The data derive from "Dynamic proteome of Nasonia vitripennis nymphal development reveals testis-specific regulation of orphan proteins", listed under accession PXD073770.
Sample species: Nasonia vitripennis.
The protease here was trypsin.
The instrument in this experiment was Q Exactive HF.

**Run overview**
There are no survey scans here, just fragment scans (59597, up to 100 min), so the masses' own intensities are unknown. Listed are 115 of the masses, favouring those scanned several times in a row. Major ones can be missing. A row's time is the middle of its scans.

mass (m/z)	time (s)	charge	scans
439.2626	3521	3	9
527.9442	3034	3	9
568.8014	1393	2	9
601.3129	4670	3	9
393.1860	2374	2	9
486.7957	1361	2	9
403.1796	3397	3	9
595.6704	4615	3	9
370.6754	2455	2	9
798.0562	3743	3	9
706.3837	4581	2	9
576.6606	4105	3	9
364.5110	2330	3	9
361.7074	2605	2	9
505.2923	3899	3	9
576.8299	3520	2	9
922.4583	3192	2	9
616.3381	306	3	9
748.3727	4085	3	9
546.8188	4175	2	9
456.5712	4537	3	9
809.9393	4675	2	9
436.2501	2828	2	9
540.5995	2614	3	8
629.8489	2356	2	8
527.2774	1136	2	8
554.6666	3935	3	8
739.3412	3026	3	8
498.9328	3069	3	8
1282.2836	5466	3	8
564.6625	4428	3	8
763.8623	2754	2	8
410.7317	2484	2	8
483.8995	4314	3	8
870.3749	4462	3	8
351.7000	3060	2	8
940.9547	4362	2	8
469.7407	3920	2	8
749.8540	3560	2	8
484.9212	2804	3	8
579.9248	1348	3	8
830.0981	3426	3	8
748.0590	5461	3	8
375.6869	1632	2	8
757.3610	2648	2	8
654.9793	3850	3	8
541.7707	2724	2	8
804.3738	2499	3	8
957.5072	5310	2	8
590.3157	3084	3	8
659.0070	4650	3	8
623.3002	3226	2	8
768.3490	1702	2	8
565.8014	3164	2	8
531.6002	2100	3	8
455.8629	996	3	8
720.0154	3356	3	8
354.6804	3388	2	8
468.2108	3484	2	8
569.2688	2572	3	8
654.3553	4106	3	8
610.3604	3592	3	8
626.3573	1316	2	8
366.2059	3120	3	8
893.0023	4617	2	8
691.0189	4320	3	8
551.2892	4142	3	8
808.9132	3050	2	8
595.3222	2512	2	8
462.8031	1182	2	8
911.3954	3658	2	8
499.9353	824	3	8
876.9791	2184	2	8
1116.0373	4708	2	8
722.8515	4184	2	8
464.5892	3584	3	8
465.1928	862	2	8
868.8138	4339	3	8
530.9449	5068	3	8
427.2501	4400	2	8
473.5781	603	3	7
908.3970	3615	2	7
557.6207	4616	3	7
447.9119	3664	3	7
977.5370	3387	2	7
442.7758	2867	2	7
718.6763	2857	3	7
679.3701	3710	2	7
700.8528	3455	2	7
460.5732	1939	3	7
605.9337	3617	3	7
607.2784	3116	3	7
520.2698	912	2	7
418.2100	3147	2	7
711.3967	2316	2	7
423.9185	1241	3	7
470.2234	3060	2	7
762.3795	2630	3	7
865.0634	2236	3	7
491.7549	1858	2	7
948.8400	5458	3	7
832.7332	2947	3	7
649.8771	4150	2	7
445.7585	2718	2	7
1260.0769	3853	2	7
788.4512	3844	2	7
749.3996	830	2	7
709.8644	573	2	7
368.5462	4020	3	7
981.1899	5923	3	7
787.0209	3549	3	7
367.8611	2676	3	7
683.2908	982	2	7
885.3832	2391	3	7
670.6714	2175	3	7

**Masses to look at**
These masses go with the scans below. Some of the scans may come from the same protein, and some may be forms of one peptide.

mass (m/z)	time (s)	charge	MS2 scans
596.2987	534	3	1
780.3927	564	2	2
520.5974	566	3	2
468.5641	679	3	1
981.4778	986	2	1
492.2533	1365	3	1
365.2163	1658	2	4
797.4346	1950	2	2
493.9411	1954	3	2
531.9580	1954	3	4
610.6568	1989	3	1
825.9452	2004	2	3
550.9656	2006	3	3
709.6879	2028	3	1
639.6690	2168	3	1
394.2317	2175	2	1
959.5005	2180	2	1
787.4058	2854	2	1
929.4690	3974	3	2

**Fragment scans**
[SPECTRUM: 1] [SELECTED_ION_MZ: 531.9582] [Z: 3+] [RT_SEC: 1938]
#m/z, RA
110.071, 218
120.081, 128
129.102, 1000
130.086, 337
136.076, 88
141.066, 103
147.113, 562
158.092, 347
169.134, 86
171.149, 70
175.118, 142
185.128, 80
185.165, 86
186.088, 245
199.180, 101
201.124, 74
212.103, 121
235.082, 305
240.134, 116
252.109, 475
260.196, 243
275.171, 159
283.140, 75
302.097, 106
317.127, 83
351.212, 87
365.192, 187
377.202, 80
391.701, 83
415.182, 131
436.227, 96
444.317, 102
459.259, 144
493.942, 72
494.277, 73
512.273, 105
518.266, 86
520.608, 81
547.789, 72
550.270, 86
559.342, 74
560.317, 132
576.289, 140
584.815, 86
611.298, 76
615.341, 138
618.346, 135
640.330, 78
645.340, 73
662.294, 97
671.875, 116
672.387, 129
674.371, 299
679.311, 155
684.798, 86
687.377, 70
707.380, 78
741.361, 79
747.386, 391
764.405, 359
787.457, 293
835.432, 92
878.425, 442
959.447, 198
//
Identified fragments:
y1 +K 147.113
y2 +I 260.196
y4 +AI 444.317
y5 +D 559.342
y6 +D 674.371
y7 +I 787.457
y11++ 615.341
y12++ +I 671.875
y13+++ +H 493.942
b2 +NH 252.109
b3 +I 365.192
b4 +A 436.227
b5 +N 550.270
b6 +E 679.311
b9++ +KID 518.266
b11++ +DA 611.298
y1-H2O 129.102
y1-NH3 130.086
b2-NH3 235.082
b6-NH3 662.294
DDA internal 302.097
IDDA internal 415.182
imm. H 110.071
y13+++ 13C 494.277
Candidates:
- NHIANEKIDDAIIK - 0.99
From: Uncharacterized protein (A0A7M7Q3P4)

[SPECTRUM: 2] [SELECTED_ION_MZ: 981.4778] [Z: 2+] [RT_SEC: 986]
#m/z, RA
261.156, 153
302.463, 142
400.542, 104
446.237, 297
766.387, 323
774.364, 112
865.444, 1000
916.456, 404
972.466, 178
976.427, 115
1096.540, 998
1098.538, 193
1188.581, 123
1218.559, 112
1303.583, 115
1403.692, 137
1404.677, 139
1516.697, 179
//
Identified fragments:
y2 +NK 261.156
y4 +GQ 446.237
y7 +DNV 774.364
y9 +SD 976.427
y11 +LE 1218.559
y13 +GK 1403.692
y14++ +K 766.387
b11 1188.581
b12 +D 1303.583
b14 +NV 1516.697
p-H2O++ 972.466
Candidates:
- SVEDKGKLESDDNVGQNK - 0.90
From: Uncharacterized protein (A0A7M7Q3P4)

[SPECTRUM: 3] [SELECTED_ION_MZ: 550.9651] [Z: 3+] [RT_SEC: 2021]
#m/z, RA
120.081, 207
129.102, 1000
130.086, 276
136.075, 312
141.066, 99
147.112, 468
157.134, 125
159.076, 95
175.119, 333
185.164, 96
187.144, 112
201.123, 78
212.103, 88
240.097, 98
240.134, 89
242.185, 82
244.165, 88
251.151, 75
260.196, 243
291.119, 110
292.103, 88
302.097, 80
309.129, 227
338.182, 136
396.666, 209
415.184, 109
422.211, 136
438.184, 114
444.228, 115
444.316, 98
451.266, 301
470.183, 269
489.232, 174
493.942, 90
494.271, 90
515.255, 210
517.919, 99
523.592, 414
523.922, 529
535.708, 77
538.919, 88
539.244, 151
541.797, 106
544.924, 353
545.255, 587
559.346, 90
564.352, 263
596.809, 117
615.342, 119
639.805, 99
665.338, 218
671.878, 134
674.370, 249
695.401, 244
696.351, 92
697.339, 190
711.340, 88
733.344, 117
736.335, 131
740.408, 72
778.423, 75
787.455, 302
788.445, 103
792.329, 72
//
Relative to scan 1, the neutral mass is about 57.02 Da heavier. Recurring here: that scan's y2, y4, y5, y6, y7, y11++, y12++ and y13+++. Shifted by that mass, divided by the ion's charge: that scan's b2 to 309.129 (b3 here), b3 to 422.211 (b4 here), b6 to 736.335 (b7 here), b11++ to 639.805 (b12++ here).
Identified fragments:
y1 +K 147.112
y2 +I 260.196
y3++ +I 187.144
y4 +A 444.316
y5 +D 559.346
y6 +D 674.370
y7 +I 787.455
y11++ 615.342
y12++ +I 671.878
y13++ +H 740.408
y13+++ 493.942
b3 +GNH 309.129
b4 +I 422.211
b7 +ANE 736.335
b12++ 639.805
b13++ +I 696.351
y1-H2O 129.102
y1-NH3 130.086
y2-H2O 242.185
b3-H2O 291.119
b3-NH3 292.103
DDA internal 302.097
IDDA internal 415.184
Candidates:
- GNHIANEKIDDAIIK - 0.99
From: Uncharacterized protein (A0A7M7Q3P4)

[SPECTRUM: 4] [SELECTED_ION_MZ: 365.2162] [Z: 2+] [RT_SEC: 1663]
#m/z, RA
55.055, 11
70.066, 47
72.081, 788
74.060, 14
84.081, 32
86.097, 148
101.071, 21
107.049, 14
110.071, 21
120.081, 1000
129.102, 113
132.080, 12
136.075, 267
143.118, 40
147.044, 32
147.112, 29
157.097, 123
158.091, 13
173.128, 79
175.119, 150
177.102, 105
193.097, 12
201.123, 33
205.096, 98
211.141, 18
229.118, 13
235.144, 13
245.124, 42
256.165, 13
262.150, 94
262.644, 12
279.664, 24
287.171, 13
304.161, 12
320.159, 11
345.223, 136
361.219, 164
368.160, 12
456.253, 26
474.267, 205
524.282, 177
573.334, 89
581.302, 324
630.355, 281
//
Identified fragments:
y1 +R 175.119
y3 +GI 345.223
y4 +E 474.267
y5 +V 573.334
y5++ 287.171
y6 +G 630.355
b2 +VG 157.097
b3 +V 256.165
y1-NH3 158.091
y4-H2O 456.253
a2 129.102
VE-CO internal 201.123
VE internal 229.118
imm. V 72.081
imm. L/I 86.097
Candidates:
- VGVEGIR - 0.99
From: Uncharacterized protein (A0A7M7Q3P4)

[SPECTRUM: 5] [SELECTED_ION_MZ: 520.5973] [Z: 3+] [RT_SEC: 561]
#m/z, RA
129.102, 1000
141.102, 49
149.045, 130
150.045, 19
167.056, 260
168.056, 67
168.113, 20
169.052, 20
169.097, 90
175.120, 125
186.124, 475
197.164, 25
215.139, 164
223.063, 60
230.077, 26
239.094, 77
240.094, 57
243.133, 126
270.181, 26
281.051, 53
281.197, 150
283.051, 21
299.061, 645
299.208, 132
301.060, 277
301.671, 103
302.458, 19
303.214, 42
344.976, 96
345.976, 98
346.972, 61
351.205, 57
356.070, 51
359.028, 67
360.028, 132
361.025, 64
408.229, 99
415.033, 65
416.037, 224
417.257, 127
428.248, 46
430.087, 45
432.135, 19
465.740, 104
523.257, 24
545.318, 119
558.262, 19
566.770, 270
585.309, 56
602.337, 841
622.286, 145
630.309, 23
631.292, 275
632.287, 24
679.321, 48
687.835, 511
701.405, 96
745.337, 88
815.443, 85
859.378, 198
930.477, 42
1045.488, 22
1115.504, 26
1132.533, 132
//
Identified fragments:
y1 +R 175.120
y2 +K 303.214
y3 +N 417.257
y4 +Q 545.318
y5 +G 602.337
y5++ 301.671
y6 +V 701.405
y6++ 351.205
y7 +N 815.443
y7++ 408.229
y8 +D 930.477
y8++ 465.740
y9++ +D 523.257
y10 +S 1132.533
y10++ 566.770
y11++ +E 631.292
y12++ +L 687.835
b2 +GK 186.124
b3 +L 299.208
b4 +E 428.248
b6 +SD 630.309
b7 +D 745.337
b8 +N 859.378
y5-NH3 585.309
y10-NH3 1115.504
y10-NH3++ 558.262
y11-H2O++ 622.286
y12-NH3++ 679.321
b2-H2O 168.113
b2-NH3 169.097
b3-H2O 281.197
b3-H2O++ 141.102
LE-CO internal 215.139
DN internal 230.077
LE internal 243.133
SDDN internal 432.135
Candidates:
- GKLESDDNVGQNKR - 0.99
From: Uncharacterized protein (A0A7M7Q3P4)

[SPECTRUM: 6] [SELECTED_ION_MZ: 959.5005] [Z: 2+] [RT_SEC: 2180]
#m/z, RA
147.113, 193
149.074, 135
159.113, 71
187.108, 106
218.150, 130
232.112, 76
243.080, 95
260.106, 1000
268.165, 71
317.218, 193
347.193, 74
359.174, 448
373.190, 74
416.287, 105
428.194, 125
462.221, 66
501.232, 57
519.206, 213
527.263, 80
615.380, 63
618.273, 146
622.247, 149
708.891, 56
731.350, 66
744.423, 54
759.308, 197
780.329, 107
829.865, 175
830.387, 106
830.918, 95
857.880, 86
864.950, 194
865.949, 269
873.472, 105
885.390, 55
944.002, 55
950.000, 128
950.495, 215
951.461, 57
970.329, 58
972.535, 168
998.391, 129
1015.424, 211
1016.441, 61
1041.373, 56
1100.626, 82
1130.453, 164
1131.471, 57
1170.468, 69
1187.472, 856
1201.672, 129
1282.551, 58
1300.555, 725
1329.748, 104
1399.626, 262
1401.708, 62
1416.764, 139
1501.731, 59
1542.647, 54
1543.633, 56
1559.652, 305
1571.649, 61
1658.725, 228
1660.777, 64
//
Identified fragments:
y1 +K 147.113
y3 +GL 317.218
y4 +V 416.287
y6 +AQ 615.380
y7 +E 744.423
y8 +E 873.472
y9 +V 972.535
y10 +K 1100.626
y11 +T 1201.672
y13 +GA 1329.748
y14 +S 1416.764
y14++ 708.891
y17++ +ANE 865.949
b2 +SV 187.108
b5 +ANE 501.232
b15 1501.731
a2 159.113
p-H2O++ 950.000
p-NH3++ 950.495
Candidates:
- SVANESGATKVEEAQVGLK with an M+1 precursor - 0.99
From: Uncharacterized protein (A0A7M7Q3P4)

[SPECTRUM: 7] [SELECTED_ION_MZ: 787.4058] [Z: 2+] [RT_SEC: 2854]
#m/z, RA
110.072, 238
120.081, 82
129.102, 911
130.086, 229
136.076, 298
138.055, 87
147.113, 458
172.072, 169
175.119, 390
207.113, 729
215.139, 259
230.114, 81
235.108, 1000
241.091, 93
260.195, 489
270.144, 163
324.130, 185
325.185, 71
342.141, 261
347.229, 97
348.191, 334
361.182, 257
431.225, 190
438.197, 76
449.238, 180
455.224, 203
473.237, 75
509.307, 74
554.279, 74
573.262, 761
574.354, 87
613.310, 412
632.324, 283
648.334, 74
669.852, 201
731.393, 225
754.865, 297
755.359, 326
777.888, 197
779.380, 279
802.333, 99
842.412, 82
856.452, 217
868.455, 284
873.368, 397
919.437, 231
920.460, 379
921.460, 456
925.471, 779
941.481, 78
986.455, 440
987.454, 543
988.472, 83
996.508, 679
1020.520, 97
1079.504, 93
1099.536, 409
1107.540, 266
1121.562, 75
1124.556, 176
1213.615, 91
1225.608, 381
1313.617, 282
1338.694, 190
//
Identified fragments:
y1 +K 147.113
y2 +L 260.195
y5 +NEE 632.324
y6 +V 731.393
y7 +H 868.455
y8 +G 925.471
y9 +A 996.508
y10 +Q 1124.556
y11 +T 1225.608
y11++ 613.310
y12 +L 1338.694
y12++ 669.852
b2 +SF 235.108
b3 +L 348.191
b4 +T 449.238
b6 +QA 648.334
b8 +GH 842.412
b9 +V 941.481
b12 +NEE 1313.617
y1-H2O 129.102
y1-NH3 130.086
y10-NH3 1107.540
y10-NH3++ 554.279
b4-H2O 431.225
a2 207.113
LT internal 215.139
TQ internal 230.114
imm. H 110.072
imm. F 120.081
Candidates:
- SFLTQAGHVNEELK with an M+1 precursor - 0.99
From: Uncharacterized protein (A0A7M7Q3P4)

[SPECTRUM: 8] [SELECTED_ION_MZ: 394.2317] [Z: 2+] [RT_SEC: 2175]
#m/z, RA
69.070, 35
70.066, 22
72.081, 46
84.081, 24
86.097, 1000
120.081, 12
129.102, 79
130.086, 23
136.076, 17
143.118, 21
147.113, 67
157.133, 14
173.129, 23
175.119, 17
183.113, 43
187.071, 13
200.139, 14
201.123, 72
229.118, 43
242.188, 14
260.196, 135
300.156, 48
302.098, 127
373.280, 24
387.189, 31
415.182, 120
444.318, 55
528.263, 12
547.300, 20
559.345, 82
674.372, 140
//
Relative to scan 1, this peptide measures about 806.40 Da lighter. Recurring here: scan 1's y1, y2, y4, y5 and y6.
Identified fragments:
y1 +K 147.113
y2 +I 260.196
y3 +I 373.280
y4 +A 444.318
y5 +D 559.345
y6 +D 674.372
b2 +ID 229.118
b4 +DA 415.182
b5 +I 528.263
y1-H2O 129.102
y1-NH3 130.086
y2-H2O 242.188
a2 201.123
a4 387.189
DA internal 187.071
DAI internal 300.156
DDA internal 302.098
imm. K-NH3 84.081
imm. L/I 86.097
Candidates:
- IDDAIIK - 0.99
From: Uncharacterized protein (A0A7M7Q3P4)

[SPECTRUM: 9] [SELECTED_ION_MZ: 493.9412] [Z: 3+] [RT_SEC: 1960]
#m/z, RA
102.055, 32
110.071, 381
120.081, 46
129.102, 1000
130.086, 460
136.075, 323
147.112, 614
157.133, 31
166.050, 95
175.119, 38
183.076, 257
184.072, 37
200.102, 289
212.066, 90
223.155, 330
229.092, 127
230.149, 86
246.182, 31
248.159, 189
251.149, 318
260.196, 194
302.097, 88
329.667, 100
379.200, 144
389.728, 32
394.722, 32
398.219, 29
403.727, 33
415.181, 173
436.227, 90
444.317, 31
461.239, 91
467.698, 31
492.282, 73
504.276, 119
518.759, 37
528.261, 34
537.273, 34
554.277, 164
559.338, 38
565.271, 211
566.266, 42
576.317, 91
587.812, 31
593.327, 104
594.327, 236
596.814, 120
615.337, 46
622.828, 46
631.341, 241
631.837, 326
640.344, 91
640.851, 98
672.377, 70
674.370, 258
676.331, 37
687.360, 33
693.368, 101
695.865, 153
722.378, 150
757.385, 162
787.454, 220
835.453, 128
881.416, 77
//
Compared with scan 1, the neutral mass is about 114.05 Da lighter. The peaks in common include that scan's y1, y2, y4, y5, y6, y7 and y11++. Shifted by that mass, divided by the ion's charge: that scan's b5 to 436.227 (b4 here), b6 to 565.271 (b5 here), b9++ to 461.239 (b8++ here), b11++ to 554.277 (b10++ here).
Identified fragments:
y1 +K 147.112
y2 +I 260.196
y4 +AI 444.317
y5 +D 559.338
y6 +D 674.370
y7 +I 787.454
y11++ 615.337
b2 +HI 251.149
b4 +AN 436.227
b5 +E 565.271
b6 +K 693.368
b7++ +I 403.727
b8++ +D 461.239
b9++ +D 518.759
b10++ +A 554.277
y1-H2O 129.102
y1-NH3 130.086
b7-H2O++ 394.722
a2 223.155
a5 537.273
DDA internal 302.097
IDDA internal 415.181
imm. E 102.055
imm. H 110.071
Candidates:
- HIANEKIDDAIIK - 0.99
From: Uncharacterized protein (A0A7M7Q3P4)

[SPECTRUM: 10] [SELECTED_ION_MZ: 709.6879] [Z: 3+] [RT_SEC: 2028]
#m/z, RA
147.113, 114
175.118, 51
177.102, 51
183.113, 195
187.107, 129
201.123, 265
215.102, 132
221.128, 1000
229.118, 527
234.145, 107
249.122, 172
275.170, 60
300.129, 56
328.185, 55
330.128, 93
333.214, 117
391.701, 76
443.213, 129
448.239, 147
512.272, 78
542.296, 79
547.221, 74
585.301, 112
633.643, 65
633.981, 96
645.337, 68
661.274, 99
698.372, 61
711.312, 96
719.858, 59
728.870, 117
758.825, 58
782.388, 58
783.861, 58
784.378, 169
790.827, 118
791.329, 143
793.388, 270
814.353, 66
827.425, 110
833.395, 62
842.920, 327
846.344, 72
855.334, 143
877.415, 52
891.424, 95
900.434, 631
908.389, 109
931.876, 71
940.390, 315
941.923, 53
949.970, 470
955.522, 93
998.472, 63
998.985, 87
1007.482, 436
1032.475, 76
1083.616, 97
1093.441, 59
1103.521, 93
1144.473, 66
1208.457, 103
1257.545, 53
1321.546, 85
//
Identified fragments:
y1 +K 147.113
y2 +S 234.145
y3 +V 333.214
y4 +D 448.239
y5 +H 585.301
y7 +EI 827.425
y8 +K 955.522
y9 +K 1083.616
y12++ +EED 728.870
y13++ +E 793.388
y14++ +V 842.920
y15++ +D 900.434
y16++ +V 949.970
y17++ +D 1007.482
b2 +LD 229.118
b3 +V 328.185
b4 +D 443.213
y12-H2O++ 719.858
y13-H2O++ 784.378
y15-H2O++ 891.424
y17-H2O++ 998.472
a2 201.123
VS internal 187.107
DV internal 215.102
DVD internal 330.128
Candidates:
- LDVDVEEEDKKEIHDVSK - 0.99
From: Uncharacterized protein (A0A7M7Q3P4)

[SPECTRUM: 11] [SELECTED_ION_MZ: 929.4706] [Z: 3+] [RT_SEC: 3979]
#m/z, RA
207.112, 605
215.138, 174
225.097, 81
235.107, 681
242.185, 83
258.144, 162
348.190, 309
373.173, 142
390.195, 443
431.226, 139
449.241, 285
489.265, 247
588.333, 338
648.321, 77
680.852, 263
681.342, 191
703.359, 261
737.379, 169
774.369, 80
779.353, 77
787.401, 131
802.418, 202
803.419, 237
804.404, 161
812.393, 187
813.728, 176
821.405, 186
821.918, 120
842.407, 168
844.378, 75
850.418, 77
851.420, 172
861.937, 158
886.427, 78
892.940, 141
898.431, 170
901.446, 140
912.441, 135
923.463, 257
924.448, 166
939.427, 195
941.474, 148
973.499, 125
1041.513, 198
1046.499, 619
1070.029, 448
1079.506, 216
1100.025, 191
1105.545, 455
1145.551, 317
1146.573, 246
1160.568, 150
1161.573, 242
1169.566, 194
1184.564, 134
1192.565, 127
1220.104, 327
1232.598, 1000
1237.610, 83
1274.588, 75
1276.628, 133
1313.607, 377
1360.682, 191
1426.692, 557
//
Identified fragments:
y3 +NEK 390.195
y4 +V 489.265
y5 +V 588.333
y6 +D 703.359
y7 +V 802.418
y9 +DE 1046.499
y10 +V 1145.551
y11 +S 1232.598
y12 +K 1360.682
y12++ 680.852
y16++ 923.463
y18++ +HV 1041.513
y19++ +G 1070.029
y20++ +A 1105.545
y21++ +Q 1169.566
y22++ +T 1220.104
y23++ +L 1276.628
b2 +SF 235.107
b3 +L 348.190
b4 +T 449.241
b8 842.407
b9 +V 941.474
b11 +NE 1184.564
b12 +E 1313.607
b13 +L 1426.692
b15++ +KS 821.405
b20++ 1100.025
y2-H2O 258.144
y3-NH3 373.173
y21-H2O++ 1160.568
b4-H2O 431.226
b9-NH3 924.448
b16-H2O++ 861.937
a2 207.112
LT internal 215.138
LK internal 242.185
Candidates:
- SFLTQAGHVNEELKSVDEVDVVNEK - 0.99
From: Uncharacterized protein (A0A7M7Q3P4)

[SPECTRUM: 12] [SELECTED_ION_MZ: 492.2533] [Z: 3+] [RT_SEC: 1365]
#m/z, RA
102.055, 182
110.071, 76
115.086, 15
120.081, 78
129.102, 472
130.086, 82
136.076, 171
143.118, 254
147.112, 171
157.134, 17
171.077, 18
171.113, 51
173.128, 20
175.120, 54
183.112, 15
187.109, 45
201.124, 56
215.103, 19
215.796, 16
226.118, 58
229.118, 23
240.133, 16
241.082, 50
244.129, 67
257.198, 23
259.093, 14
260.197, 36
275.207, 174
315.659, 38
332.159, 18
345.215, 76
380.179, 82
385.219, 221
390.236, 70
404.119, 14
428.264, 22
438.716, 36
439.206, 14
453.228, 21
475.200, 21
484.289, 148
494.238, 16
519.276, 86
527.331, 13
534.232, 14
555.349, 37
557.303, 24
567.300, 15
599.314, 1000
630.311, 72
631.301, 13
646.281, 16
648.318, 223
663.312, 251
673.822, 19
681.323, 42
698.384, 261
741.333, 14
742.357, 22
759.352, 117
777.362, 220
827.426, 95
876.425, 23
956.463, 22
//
Identified fragments:
y1 +K 147.112
y2 +K 275.207
y3 +D 390.236
y4 +E 519.276
y5 +E 648.318
y6 +E 777.362
y7 +V 876.425
y7++ 438.716
b3 +RLD 385.219
b4 +V 484.289
b5 +D 599.314
b6 +V 698.384
b7 +E 827.426
b8 +E 956.463
y1-H2O 129.102
y1-NH3 130.086
y2-H2O 257.198
y3-NH3++ 187.109
y5-H2O 630.311
y5-H2O++ 315.659
y6-H2O 759.352
y6-H2O++ 380.179
LD-CO internal 201.124
DV internal 215.103
LD internal 229.118
EE-H2O internal 241.082
DK internal 244.129
EE internal 259.093
imm. E 102.055
Candidates:
- RLDVDVEEEDKK - 0.99
From: Uncharacterized protein (A0A7M7Q3P4)

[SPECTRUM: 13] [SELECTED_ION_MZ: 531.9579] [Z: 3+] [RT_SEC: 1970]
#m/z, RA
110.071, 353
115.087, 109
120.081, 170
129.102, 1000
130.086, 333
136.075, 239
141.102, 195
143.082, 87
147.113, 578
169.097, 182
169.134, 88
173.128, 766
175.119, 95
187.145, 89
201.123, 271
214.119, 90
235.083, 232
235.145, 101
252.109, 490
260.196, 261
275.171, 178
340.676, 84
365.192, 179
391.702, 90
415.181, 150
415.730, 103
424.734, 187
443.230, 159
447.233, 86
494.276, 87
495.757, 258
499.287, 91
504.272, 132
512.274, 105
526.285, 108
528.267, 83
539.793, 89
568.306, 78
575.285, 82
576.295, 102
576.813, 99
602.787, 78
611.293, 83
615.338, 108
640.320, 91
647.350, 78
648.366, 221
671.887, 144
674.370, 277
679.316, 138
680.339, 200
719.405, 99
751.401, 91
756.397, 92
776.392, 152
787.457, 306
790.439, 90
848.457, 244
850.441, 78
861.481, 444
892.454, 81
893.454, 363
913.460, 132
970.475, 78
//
The same precursor as scan 1. Shared peaks include that scan's b6, b11++, y1, y2, y6, y7, y11++ and y12++.
Identified fragments:
y1 +K 147.113
y2 +I 260.196
y3++ +I 187.145
y6 +DDA 674.370
y7 +I 787.457
y11++ 615.338
y12++ +I 671.887
b2 +NH 252.109
b3 +I 365.192
b6 +ANE 679.316
b11++ 611.293
y1-H2O 129.102
y1-NH3 130.086
b2-NH3 235.083
b11-NH3++ 602.787
p-NH3+++ 526.285
IDDA internal 415.181
imm. H 110.071
Candidates:
- NHIANEKIDDAIIK - 0.99
From: Uncharacterized protein (A0A7M7Q3P4)

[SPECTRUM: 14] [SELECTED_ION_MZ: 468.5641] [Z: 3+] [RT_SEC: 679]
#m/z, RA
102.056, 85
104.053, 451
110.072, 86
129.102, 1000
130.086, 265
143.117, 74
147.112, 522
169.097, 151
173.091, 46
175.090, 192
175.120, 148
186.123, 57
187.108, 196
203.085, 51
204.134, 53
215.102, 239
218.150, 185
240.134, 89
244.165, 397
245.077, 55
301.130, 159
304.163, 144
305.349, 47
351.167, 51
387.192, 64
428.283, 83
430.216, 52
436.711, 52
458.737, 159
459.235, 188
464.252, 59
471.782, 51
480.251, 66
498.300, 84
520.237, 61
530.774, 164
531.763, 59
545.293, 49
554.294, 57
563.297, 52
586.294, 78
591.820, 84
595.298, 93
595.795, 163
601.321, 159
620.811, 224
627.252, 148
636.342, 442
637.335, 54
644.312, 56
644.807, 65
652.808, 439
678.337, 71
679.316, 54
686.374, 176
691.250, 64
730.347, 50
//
Identified fragments:
y1 +K 147.112
y2 +G 204.134
y3 +M[Oxidation] 351.167
y4 +L 464.252
y6 +EH 730.347
y8++ +TK 480.251
y9++ +T 530.774
y10++ +E 595.298
y11++ +D 652.808
b2 +VD 215.102
y1-H2O 129.102
y1-NH3 130.086
y2-H2O 186.123
y10-CH4SO++ 563.297
y10-H2O++ 586.294
y11-CH4SO++ 620.811
a2 187.108
imm. E 102.056
imm. M 104.053
imm. H 110.072
Candidates:
- VDETTKEHLM[Oxidation]GK - 0.99
From: Uncharacterized protein (A0A7M7Q3P4)

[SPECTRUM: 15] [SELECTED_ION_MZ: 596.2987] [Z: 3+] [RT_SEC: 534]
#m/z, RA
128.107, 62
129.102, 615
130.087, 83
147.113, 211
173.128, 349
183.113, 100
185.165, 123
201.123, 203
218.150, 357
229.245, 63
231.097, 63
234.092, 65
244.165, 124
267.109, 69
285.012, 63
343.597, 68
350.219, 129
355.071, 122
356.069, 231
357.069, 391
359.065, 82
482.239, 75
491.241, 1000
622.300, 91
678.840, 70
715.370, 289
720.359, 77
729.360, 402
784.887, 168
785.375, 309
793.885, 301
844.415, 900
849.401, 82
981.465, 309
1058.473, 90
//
Identified fragments:
y1 +K 147.113
y2 +A 218.150
y9 1058.473
y11++ +GK 622.300
y12++ +L 678.840
y13++ +T 729.360
y14++ +E 793.885
y15++ +T 844.415
b2 +VT 201.123
b14++ 785.375
y1-H2O 129.102
y1-NH3 130.087
y13-H2O++ 720.359
y14-H2O++ 784.887
b2-H2O 183.113
a2 173.128
TE internal 231.097
EH internal 267.109
Candidates:
- VTETLGKSDKEHEDAK - 0.99
From: Uncharacterized protein (A0A7M7Q3P4)

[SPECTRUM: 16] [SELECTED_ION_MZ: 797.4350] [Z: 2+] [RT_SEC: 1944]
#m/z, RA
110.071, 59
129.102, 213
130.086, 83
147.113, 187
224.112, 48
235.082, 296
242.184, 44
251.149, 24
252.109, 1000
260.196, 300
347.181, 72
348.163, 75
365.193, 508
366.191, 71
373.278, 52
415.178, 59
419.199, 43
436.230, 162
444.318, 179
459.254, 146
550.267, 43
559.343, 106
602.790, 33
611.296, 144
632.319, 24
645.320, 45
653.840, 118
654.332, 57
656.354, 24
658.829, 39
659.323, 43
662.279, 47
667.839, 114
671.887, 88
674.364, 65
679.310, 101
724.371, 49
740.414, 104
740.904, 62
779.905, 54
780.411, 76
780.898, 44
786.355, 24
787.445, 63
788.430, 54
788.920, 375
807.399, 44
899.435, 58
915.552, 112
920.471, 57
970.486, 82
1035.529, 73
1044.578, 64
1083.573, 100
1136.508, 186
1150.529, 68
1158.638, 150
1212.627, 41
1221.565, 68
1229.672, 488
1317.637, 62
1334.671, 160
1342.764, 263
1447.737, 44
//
The same neutral mass as scan 1, at another charge and at about the same time. The peaks in common include that scan's b11++, y1, y2, y4, y5, y6, y7 and y12++.
Identified fragments:
y1 +K 147.113
y2 +I 260.196
y3 +I 373.278
y4 +A 444.318
y5 +D 559.343
y6 +D 674.364
y7 +I 787.445
y8 +K 915.552
y9 +E 1044.578
y10 +N 1158.638
y11 +A 1229.672
y12 +I 1342.764
y12++ 671.887
y13++ +H 740.414
b2 +NH 252.109
b3 +I 365.193
b4 +A 436.230
b5 +N 550.267
b6 +E 679.310
b7 +K 807.399
b9 +ID 1035.529
b10 +D 1150.529
b11 +A 1221.565
b11++ 611.296
b12 +I 1334.671
b12++ 667.839
b13 +I 1447.737
b13++ 724.371
y1-H2O 129.102
y1-NH3 130.086
y2-H2O 242.184
y6-H2O 656.354
y11-NH3 1212.627
b2-NH3 235.082
b3-H2O 347.181
b3-NH3 348.163
b4-NH3 419.199
b6-NH3 662.279
b11-NH3++ 602.790
b12-NH3 1317.637
b12-H2O++ 658.829
b12-NH3++ 659.323
a2 224.112
p-H2O++ 788.430
p-NH3++ 788.920
HI internal 251.149
IDDA internal 415.178
imm. H 110.071
Candidates:
- NHIANEKIDDAIIK - 0.99
From: Uncharacterized protein (A0A7M7Q3P4)

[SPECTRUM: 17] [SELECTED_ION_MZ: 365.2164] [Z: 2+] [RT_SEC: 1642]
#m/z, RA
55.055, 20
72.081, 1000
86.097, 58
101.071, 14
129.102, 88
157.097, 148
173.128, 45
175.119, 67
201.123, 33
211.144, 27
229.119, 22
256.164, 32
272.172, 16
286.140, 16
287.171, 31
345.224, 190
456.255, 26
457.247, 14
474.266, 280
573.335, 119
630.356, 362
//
Same precursor as scan 4 and at about the same time. Recurring here: that scan's b2, b3, y1, y3, y4, y5, y5++ and y6.
Identified fragments:
y1 +R 175.119
y3 +GI 345.224
y4 +E 474.266
y5 +V 573.335
y5++ 287.171
y6 +G 630.356
b2 +VG 157.097
b3 +V 256.164
y4-H2O 456.255
a2 129.102
VE-CO internal 201.123
VE internal 229.119
GVE internal 286.140
imm. V 72.081
imm. L/I 86.097
Candidates:
- VGVEGIR - 0.99
From: Uncharacterized protein (A0A7M7Q3P4)

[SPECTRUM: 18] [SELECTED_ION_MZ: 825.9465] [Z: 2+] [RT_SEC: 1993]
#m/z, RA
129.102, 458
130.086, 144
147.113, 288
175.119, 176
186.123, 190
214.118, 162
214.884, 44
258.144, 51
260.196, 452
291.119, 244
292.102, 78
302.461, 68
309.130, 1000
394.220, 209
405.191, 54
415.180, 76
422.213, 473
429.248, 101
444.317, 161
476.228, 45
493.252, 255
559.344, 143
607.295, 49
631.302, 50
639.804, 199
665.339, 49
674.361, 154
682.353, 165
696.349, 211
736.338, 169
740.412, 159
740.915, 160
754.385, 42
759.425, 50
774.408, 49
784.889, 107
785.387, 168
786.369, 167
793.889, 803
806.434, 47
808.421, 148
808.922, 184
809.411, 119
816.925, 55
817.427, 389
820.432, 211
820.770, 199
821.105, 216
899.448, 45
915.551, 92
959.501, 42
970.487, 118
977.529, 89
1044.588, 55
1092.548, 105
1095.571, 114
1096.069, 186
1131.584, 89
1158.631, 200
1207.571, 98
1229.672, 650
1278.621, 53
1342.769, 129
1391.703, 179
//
Same neutral mass as scan 3, at another charge and at about the same time. Recurring here: that scan's b7, b12++, b13++, y1, y2, y4, y5 and y13++.
Identified fragments:
y1 +K 147.113
y2 +I 260.196
y4 +AI 444.317
y5 +D 559.344
y8 +KID 915.551
y9 +E 1044.588
y10 +N 1158.631
y11 +A 1229.672
y12 +I 1342.769
y13++ +H 740.412
b3 +GNH 309.130
b4 +I 422.213
b5 +A 493.252
b6 +N 607.295
b7 +E 736.338
b9 +KI 977.529
b10 +D 1092.548
b11 +D 1207.571
b12 +A 1278.621
b12++ 639.804
b13 +I 1391.703
b13++ 696.349
y1-H2O 129.102
y1-NH3 130.086
b3-H2O 291.119
b3-NH3 292.102
b4-NH3 405.191
b5-NH3 476.228
b9-H2O 959.501
b12-NH3++ 631.302
a4 394.220
p-NH3++ 817.427
EK internal 258.144
IDDA internal 415.180
y13++ 13C 740.915
Candidates:
- GNHIANEKIDDAIIK - 0.99
From: Uncharacterized protein (A0A7M7Q3P4)

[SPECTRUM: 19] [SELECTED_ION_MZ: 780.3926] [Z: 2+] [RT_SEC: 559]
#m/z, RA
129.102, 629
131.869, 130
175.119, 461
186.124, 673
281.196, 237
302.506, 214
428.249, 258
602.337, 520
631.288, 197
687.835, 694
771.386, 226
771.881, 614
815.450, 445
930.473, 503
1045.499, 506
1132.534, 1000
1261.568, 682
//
Same neutral mass as scan 5, in a different charge state and at about the same time. Shared peaks include scan 5's b4, y1, y5, y7, y8, y10, y11++ and y12++.
Identified fragments:
y1 +R 175.119
y5 602.337
y7 +NV 815.450
y8 +D 930.473
y9 +D 1045.499
y10 +S 1132.534
y11 +E 1261.568
y11++ 631.288
y12++ +L 687.835
b2 +GK 186.124
b4 +LE 428.249
b3-H2O 281.196
p-H2O++ 771.386
p-NH3++ 771.881
Candidates:
- GKLESDDNVGQNKR - 0.99
From: Uncharacterized protein (A0A7M7Q3P4)

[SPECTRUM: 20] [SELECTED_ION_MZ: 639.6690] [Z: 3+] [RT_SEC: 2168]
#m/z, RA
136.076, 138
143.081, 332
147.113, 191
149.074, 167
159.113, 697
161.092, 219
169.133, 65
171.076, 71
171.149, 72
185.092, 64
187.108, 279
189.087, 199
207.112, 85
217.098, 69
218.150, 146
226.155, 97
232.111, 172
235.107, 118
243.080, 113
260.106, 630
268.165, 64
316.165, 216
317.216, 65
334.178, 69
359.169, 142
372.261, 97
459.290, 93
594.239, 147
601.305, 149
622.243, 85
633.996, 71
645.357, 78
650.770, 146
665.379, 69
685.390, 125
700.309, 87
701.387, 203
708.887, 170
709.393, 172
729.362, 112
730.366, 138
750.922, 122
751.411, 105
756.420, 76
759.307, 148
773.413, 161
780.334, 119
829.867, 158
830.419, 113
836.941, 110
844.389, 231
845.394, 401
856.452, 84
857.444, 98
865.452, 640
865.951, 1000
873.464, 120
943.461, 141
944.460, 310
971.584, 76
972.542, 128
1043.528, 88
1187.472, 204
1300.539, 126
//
Identified fragments:
y1 +K 147.113
y3 +GL 317.216
y3++ 159.113
y8 873.464
y9 +V 972.542
y13++ 665.379
y14++ +S 708.887
y15++ +E 773.413
y16++ +N 830.419
y17++ +A 865.951
b2 +SV 187.108
y8-NH3 856.452
y17-NH3++ 857.444
p-NH3+++ 633.996
y14++ 13C 709.393
Candidates:
- SVANESGATKVEEAQVGLK - 0.99
From: Uncharacterized protein (A0A7M7Q3P4)
Probably mixed in: FSVVDQGNASPR (2+, m/z 638.81): b2 235.107, b3 334.178, y6 601.305, y7 729.362, y8 844.389, y9 943.461

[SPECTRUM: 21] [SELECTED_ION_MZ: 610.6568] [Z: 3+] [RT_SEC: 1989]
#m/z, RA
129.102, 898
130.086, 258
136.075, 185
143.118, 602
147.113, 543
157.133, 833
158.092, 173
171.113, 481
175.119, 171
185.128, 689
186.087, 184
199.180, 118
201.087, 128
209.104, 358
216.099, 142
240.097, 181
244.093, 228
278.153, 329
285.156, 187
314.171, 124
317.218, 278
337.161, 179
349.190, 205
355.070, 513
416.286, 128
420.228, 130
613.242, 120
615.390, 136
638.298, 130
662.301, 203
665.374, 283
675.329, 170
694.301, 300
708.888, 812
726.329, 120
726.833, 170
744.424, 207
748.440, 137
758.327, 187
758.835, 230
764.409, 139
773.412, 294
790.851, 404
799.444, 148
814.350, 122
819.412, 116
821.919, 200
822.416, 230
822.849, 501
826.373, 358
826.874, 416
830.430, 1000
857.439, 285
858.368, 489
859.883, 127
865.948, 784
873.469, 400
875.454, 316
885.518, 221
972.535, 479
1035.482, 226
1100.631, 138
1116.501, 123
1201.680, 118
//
Against scan 20, the neutral mass is about 87.04 Da lighter. Recurring here: scan 20's y3, y8, y9, y13++, y14++, y15++, y16++ and y17++.
Identified fragments:
y1 +K 147.113
y3 +GL 317.218
y4 +V 416.286
y7 +EAQ 744.424
y8 +E 873.469
y9 +V 972.535
y10 +K 1100.631
y11 +T 1201.680
y13++ +GA 665.374
y14++ +S 708.888
y15++ +E 773.412
y16++ +N 830.430
y17++ +A 865.948
b2 +VA 171.113
b3 +N 285.156
y1-H2O 129.102
y1-NH3 130.086
y15-H2O++ 764.409
y16-NH3++ 821.919
y17-NH3++ 857.439
a2 143.118
AN-CO internal 158.092
AN internal 186.087
EA internal 201.087
SGA internal 216.099
NE internal 244.093
y16-NH3++ 13C 822.416
Candidates:
- VANESGATKVEEAQVGLK - 0.99
From: Uncharacterized protein (A0A7M7Q3P4)

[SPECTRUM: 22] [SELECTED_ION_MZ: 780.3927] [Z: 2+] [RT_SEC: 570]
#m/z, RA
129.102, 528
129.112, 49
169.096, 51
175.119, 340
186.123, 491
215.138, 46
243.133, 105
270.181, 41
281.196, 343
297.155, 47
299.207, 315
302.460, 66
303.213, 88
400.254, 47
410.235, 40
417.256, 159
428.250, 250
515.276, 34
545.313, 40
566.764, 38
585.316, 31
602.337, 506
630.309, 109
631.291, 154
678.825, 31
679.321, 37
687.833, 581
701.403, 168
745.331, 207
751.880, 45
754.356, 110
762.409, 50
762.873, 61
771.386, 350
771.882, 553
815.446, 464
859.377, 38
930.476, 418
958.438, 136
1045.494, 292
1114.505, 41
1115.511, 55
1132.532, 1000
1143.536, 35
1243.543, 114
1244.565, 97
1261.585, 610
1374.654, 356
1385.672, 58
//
Same precursor as scan 19 and at about the same time. Shared peaks include that scan's y5, y7, y8, y9, y10, y11, y11++ and y12++.
Identified fragments:
y1 +R 175.119
y2 +K 303.213
y3 +N 417.256
y4 +Q 545.313
y5 +G 602.337
y6 +V 701.403
y7 +N 815.446
y8 +D 930.476
y9 +D 1045.494
y10 +S 1132.532
y10++ 566.764
y11 +E 1261.585
y11++ 631.291
y12 +L 1374.654
y12++ 687.833
y13++ +K 751.880
b2 +GK 186.123
b3 +L 299.207
b4 +E 428.250
b5 +S 515.276
b6 +D 630.309
b7 +D 745.331
b8 +N 859.377
b9 +V 958.438
b11 +GQ 1143.536
b13 +NK 1385.672
y5-NH3 585.316
y10-NH3 1115.511
y12-H2O++ 678.825
y12-NH3++ 679.321
b2-NH3 169.096
b3-H2O 281.196
b4-H2O 410.235
a4 400.254
p-H2O++ 771.386
p-NH3++ 771.882
LE-CO internal 215.138
LE internal 243.133
imm. R 129.112
Candidates:
- GKLESDDNVGQNKR - 0.99
From: Uncharacterized protein (A0A7M7Q3P4)

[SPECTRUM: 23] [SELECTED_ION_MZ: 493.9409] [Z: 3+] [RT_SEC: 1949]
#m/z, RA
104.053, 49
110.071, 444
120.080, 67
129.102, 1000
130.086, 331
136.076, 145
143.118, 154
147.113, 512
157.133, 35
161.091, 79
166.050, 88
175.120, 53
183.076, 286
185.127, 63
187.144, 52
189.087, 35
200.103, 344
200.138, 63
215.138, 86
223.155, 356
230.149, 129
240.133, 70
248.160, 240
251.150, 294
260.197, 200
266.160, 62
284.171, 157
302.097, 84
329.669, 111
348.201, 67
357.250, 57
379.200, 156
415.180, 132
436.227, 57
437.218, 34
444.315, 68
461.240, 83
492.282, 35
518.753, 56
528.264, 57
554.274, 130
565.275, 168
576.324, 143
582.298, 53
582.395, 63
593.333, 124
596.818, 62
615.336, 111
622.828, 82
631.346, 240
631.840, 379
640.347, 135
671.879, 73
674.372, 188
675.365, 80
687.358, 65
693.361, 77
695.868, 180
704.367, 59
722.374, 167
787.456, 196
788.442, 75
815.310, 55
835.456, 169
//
The same precursor as scan 9 and at about the same time. Recurring here: that scan's b9++, b10++, y1, y2, y4, y6, y7 and y11++.
Identified fragments:
y1 +K 147.113
y2 +I 260.197
y3++ +I 187.144
y4 +A 444.315
y6 +DD 674.372
y7 +I 787.456
y11++ 615.336
y12++ +I 671.879
b2 +HI 251.150
b4 +AN 436.227
b5 +E 565.275
b6 +K 693.361
b8++ +ID 461.240
b9++ +D 518.753
b10++ +A 554.274
y1-H2O 129.102
y1-NH3 130.086
b6-H2O 675.365
b7-H2O 788.442
a2 223.155
DDA internal 302.097
IDDA internal 415.180
imm. H 110.071
Candidates:
- HIANEKIDDAIIK - 0.99
From: Uncharacterized protein (A0A7M7Q3P4)

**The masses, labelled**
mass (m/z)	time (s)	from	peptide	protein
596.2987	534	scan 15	VTETLGKSDKEHEDAK	Uncharacterized protein (A0A7M7Q3P4)
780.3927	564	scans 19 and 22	GKLESDDNVGQNKR	Uncharacterized protein (A0A7M7Q3P4)
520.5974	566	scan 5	GKLESDDNVGQNKR	Uncharacterized protein (A0A7M7Q3P4)
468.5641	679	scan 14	VDETTKEHLM[Oxidation]GK	Uncharacterized protein (A0A7M7Q3P4)
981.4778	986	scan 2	SVEDKGKLESDDNVGQNK	Uncharacterized protein (A0A7M7Q3P4)
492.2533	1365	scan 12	RLDVDVEEEDKK	Uncharacterized protein (A0A7M7Q3P4)
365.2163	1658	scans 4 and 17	VGVEGIR	Uncharacterized protein (A0A7M7Q3P4)
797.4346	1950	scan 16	NHIANEKIDDAIIK	Uncharacterized protein (A0A7M7Q3P4)
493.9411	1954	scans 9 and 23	HIANEKIDDAIIK	Uncharacterized protein (A0A7M7Q3P4)
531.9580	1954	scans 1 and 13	NHIANEKIDDAIIK	Uncharacterized protein (A0A7M7Q3P4)
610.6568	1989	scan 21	VANESGATKVEEAQVGLK	Uncharacterized protein (A0A7M7Q3P4)
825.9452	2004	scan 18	GNHIANEKIDDAIIK	Uncharacterized protein (A0A7M7Q3P4)
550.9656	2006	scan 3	GNHIANEKIDDAIIK	Uncharacterized protein (A0A7M7Q3P4)
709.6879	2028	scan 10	LDVDVEEEDKKEIHDVSK	Uncharacterized protein (A0A7M7Q3P4)
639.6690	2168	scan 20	SVANESGATKVEEAQVGLK	Uncharacterized protein (A0A7M7Q3P4)
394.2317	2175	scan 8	IDDAIIK	Uncharacterized protein (A0A7M7Q3P4)
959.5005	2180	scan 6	SVANESGATKVEEAQVGLK with an M+1 precursor	Uncharacterized protein (A0A7M7Q3P4)
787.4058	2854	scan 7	SFLTQAGHVNEELK with an M+1 precursor	Uncharacterized protein (A0A7M7Q3P4)
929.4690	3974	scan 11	SFLTQAGHVNEELKSVDEVDVVNEK	Uncharacterized protein (A0A7M7Q3P4)

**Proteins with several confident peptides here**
- Scans 1, 2, 3, 4, 5, 6, 7, 8, 9, 10, 11, 12, 13, 14, 15, 16, 17, 18, 19, 20, 21, 22 and 23: 15 peptides of Uncharacterized protein (A0A7M7Q3P4). These scans cover residues 47-90, 95-110, 128-139 and 152-211 of its 2013 residues.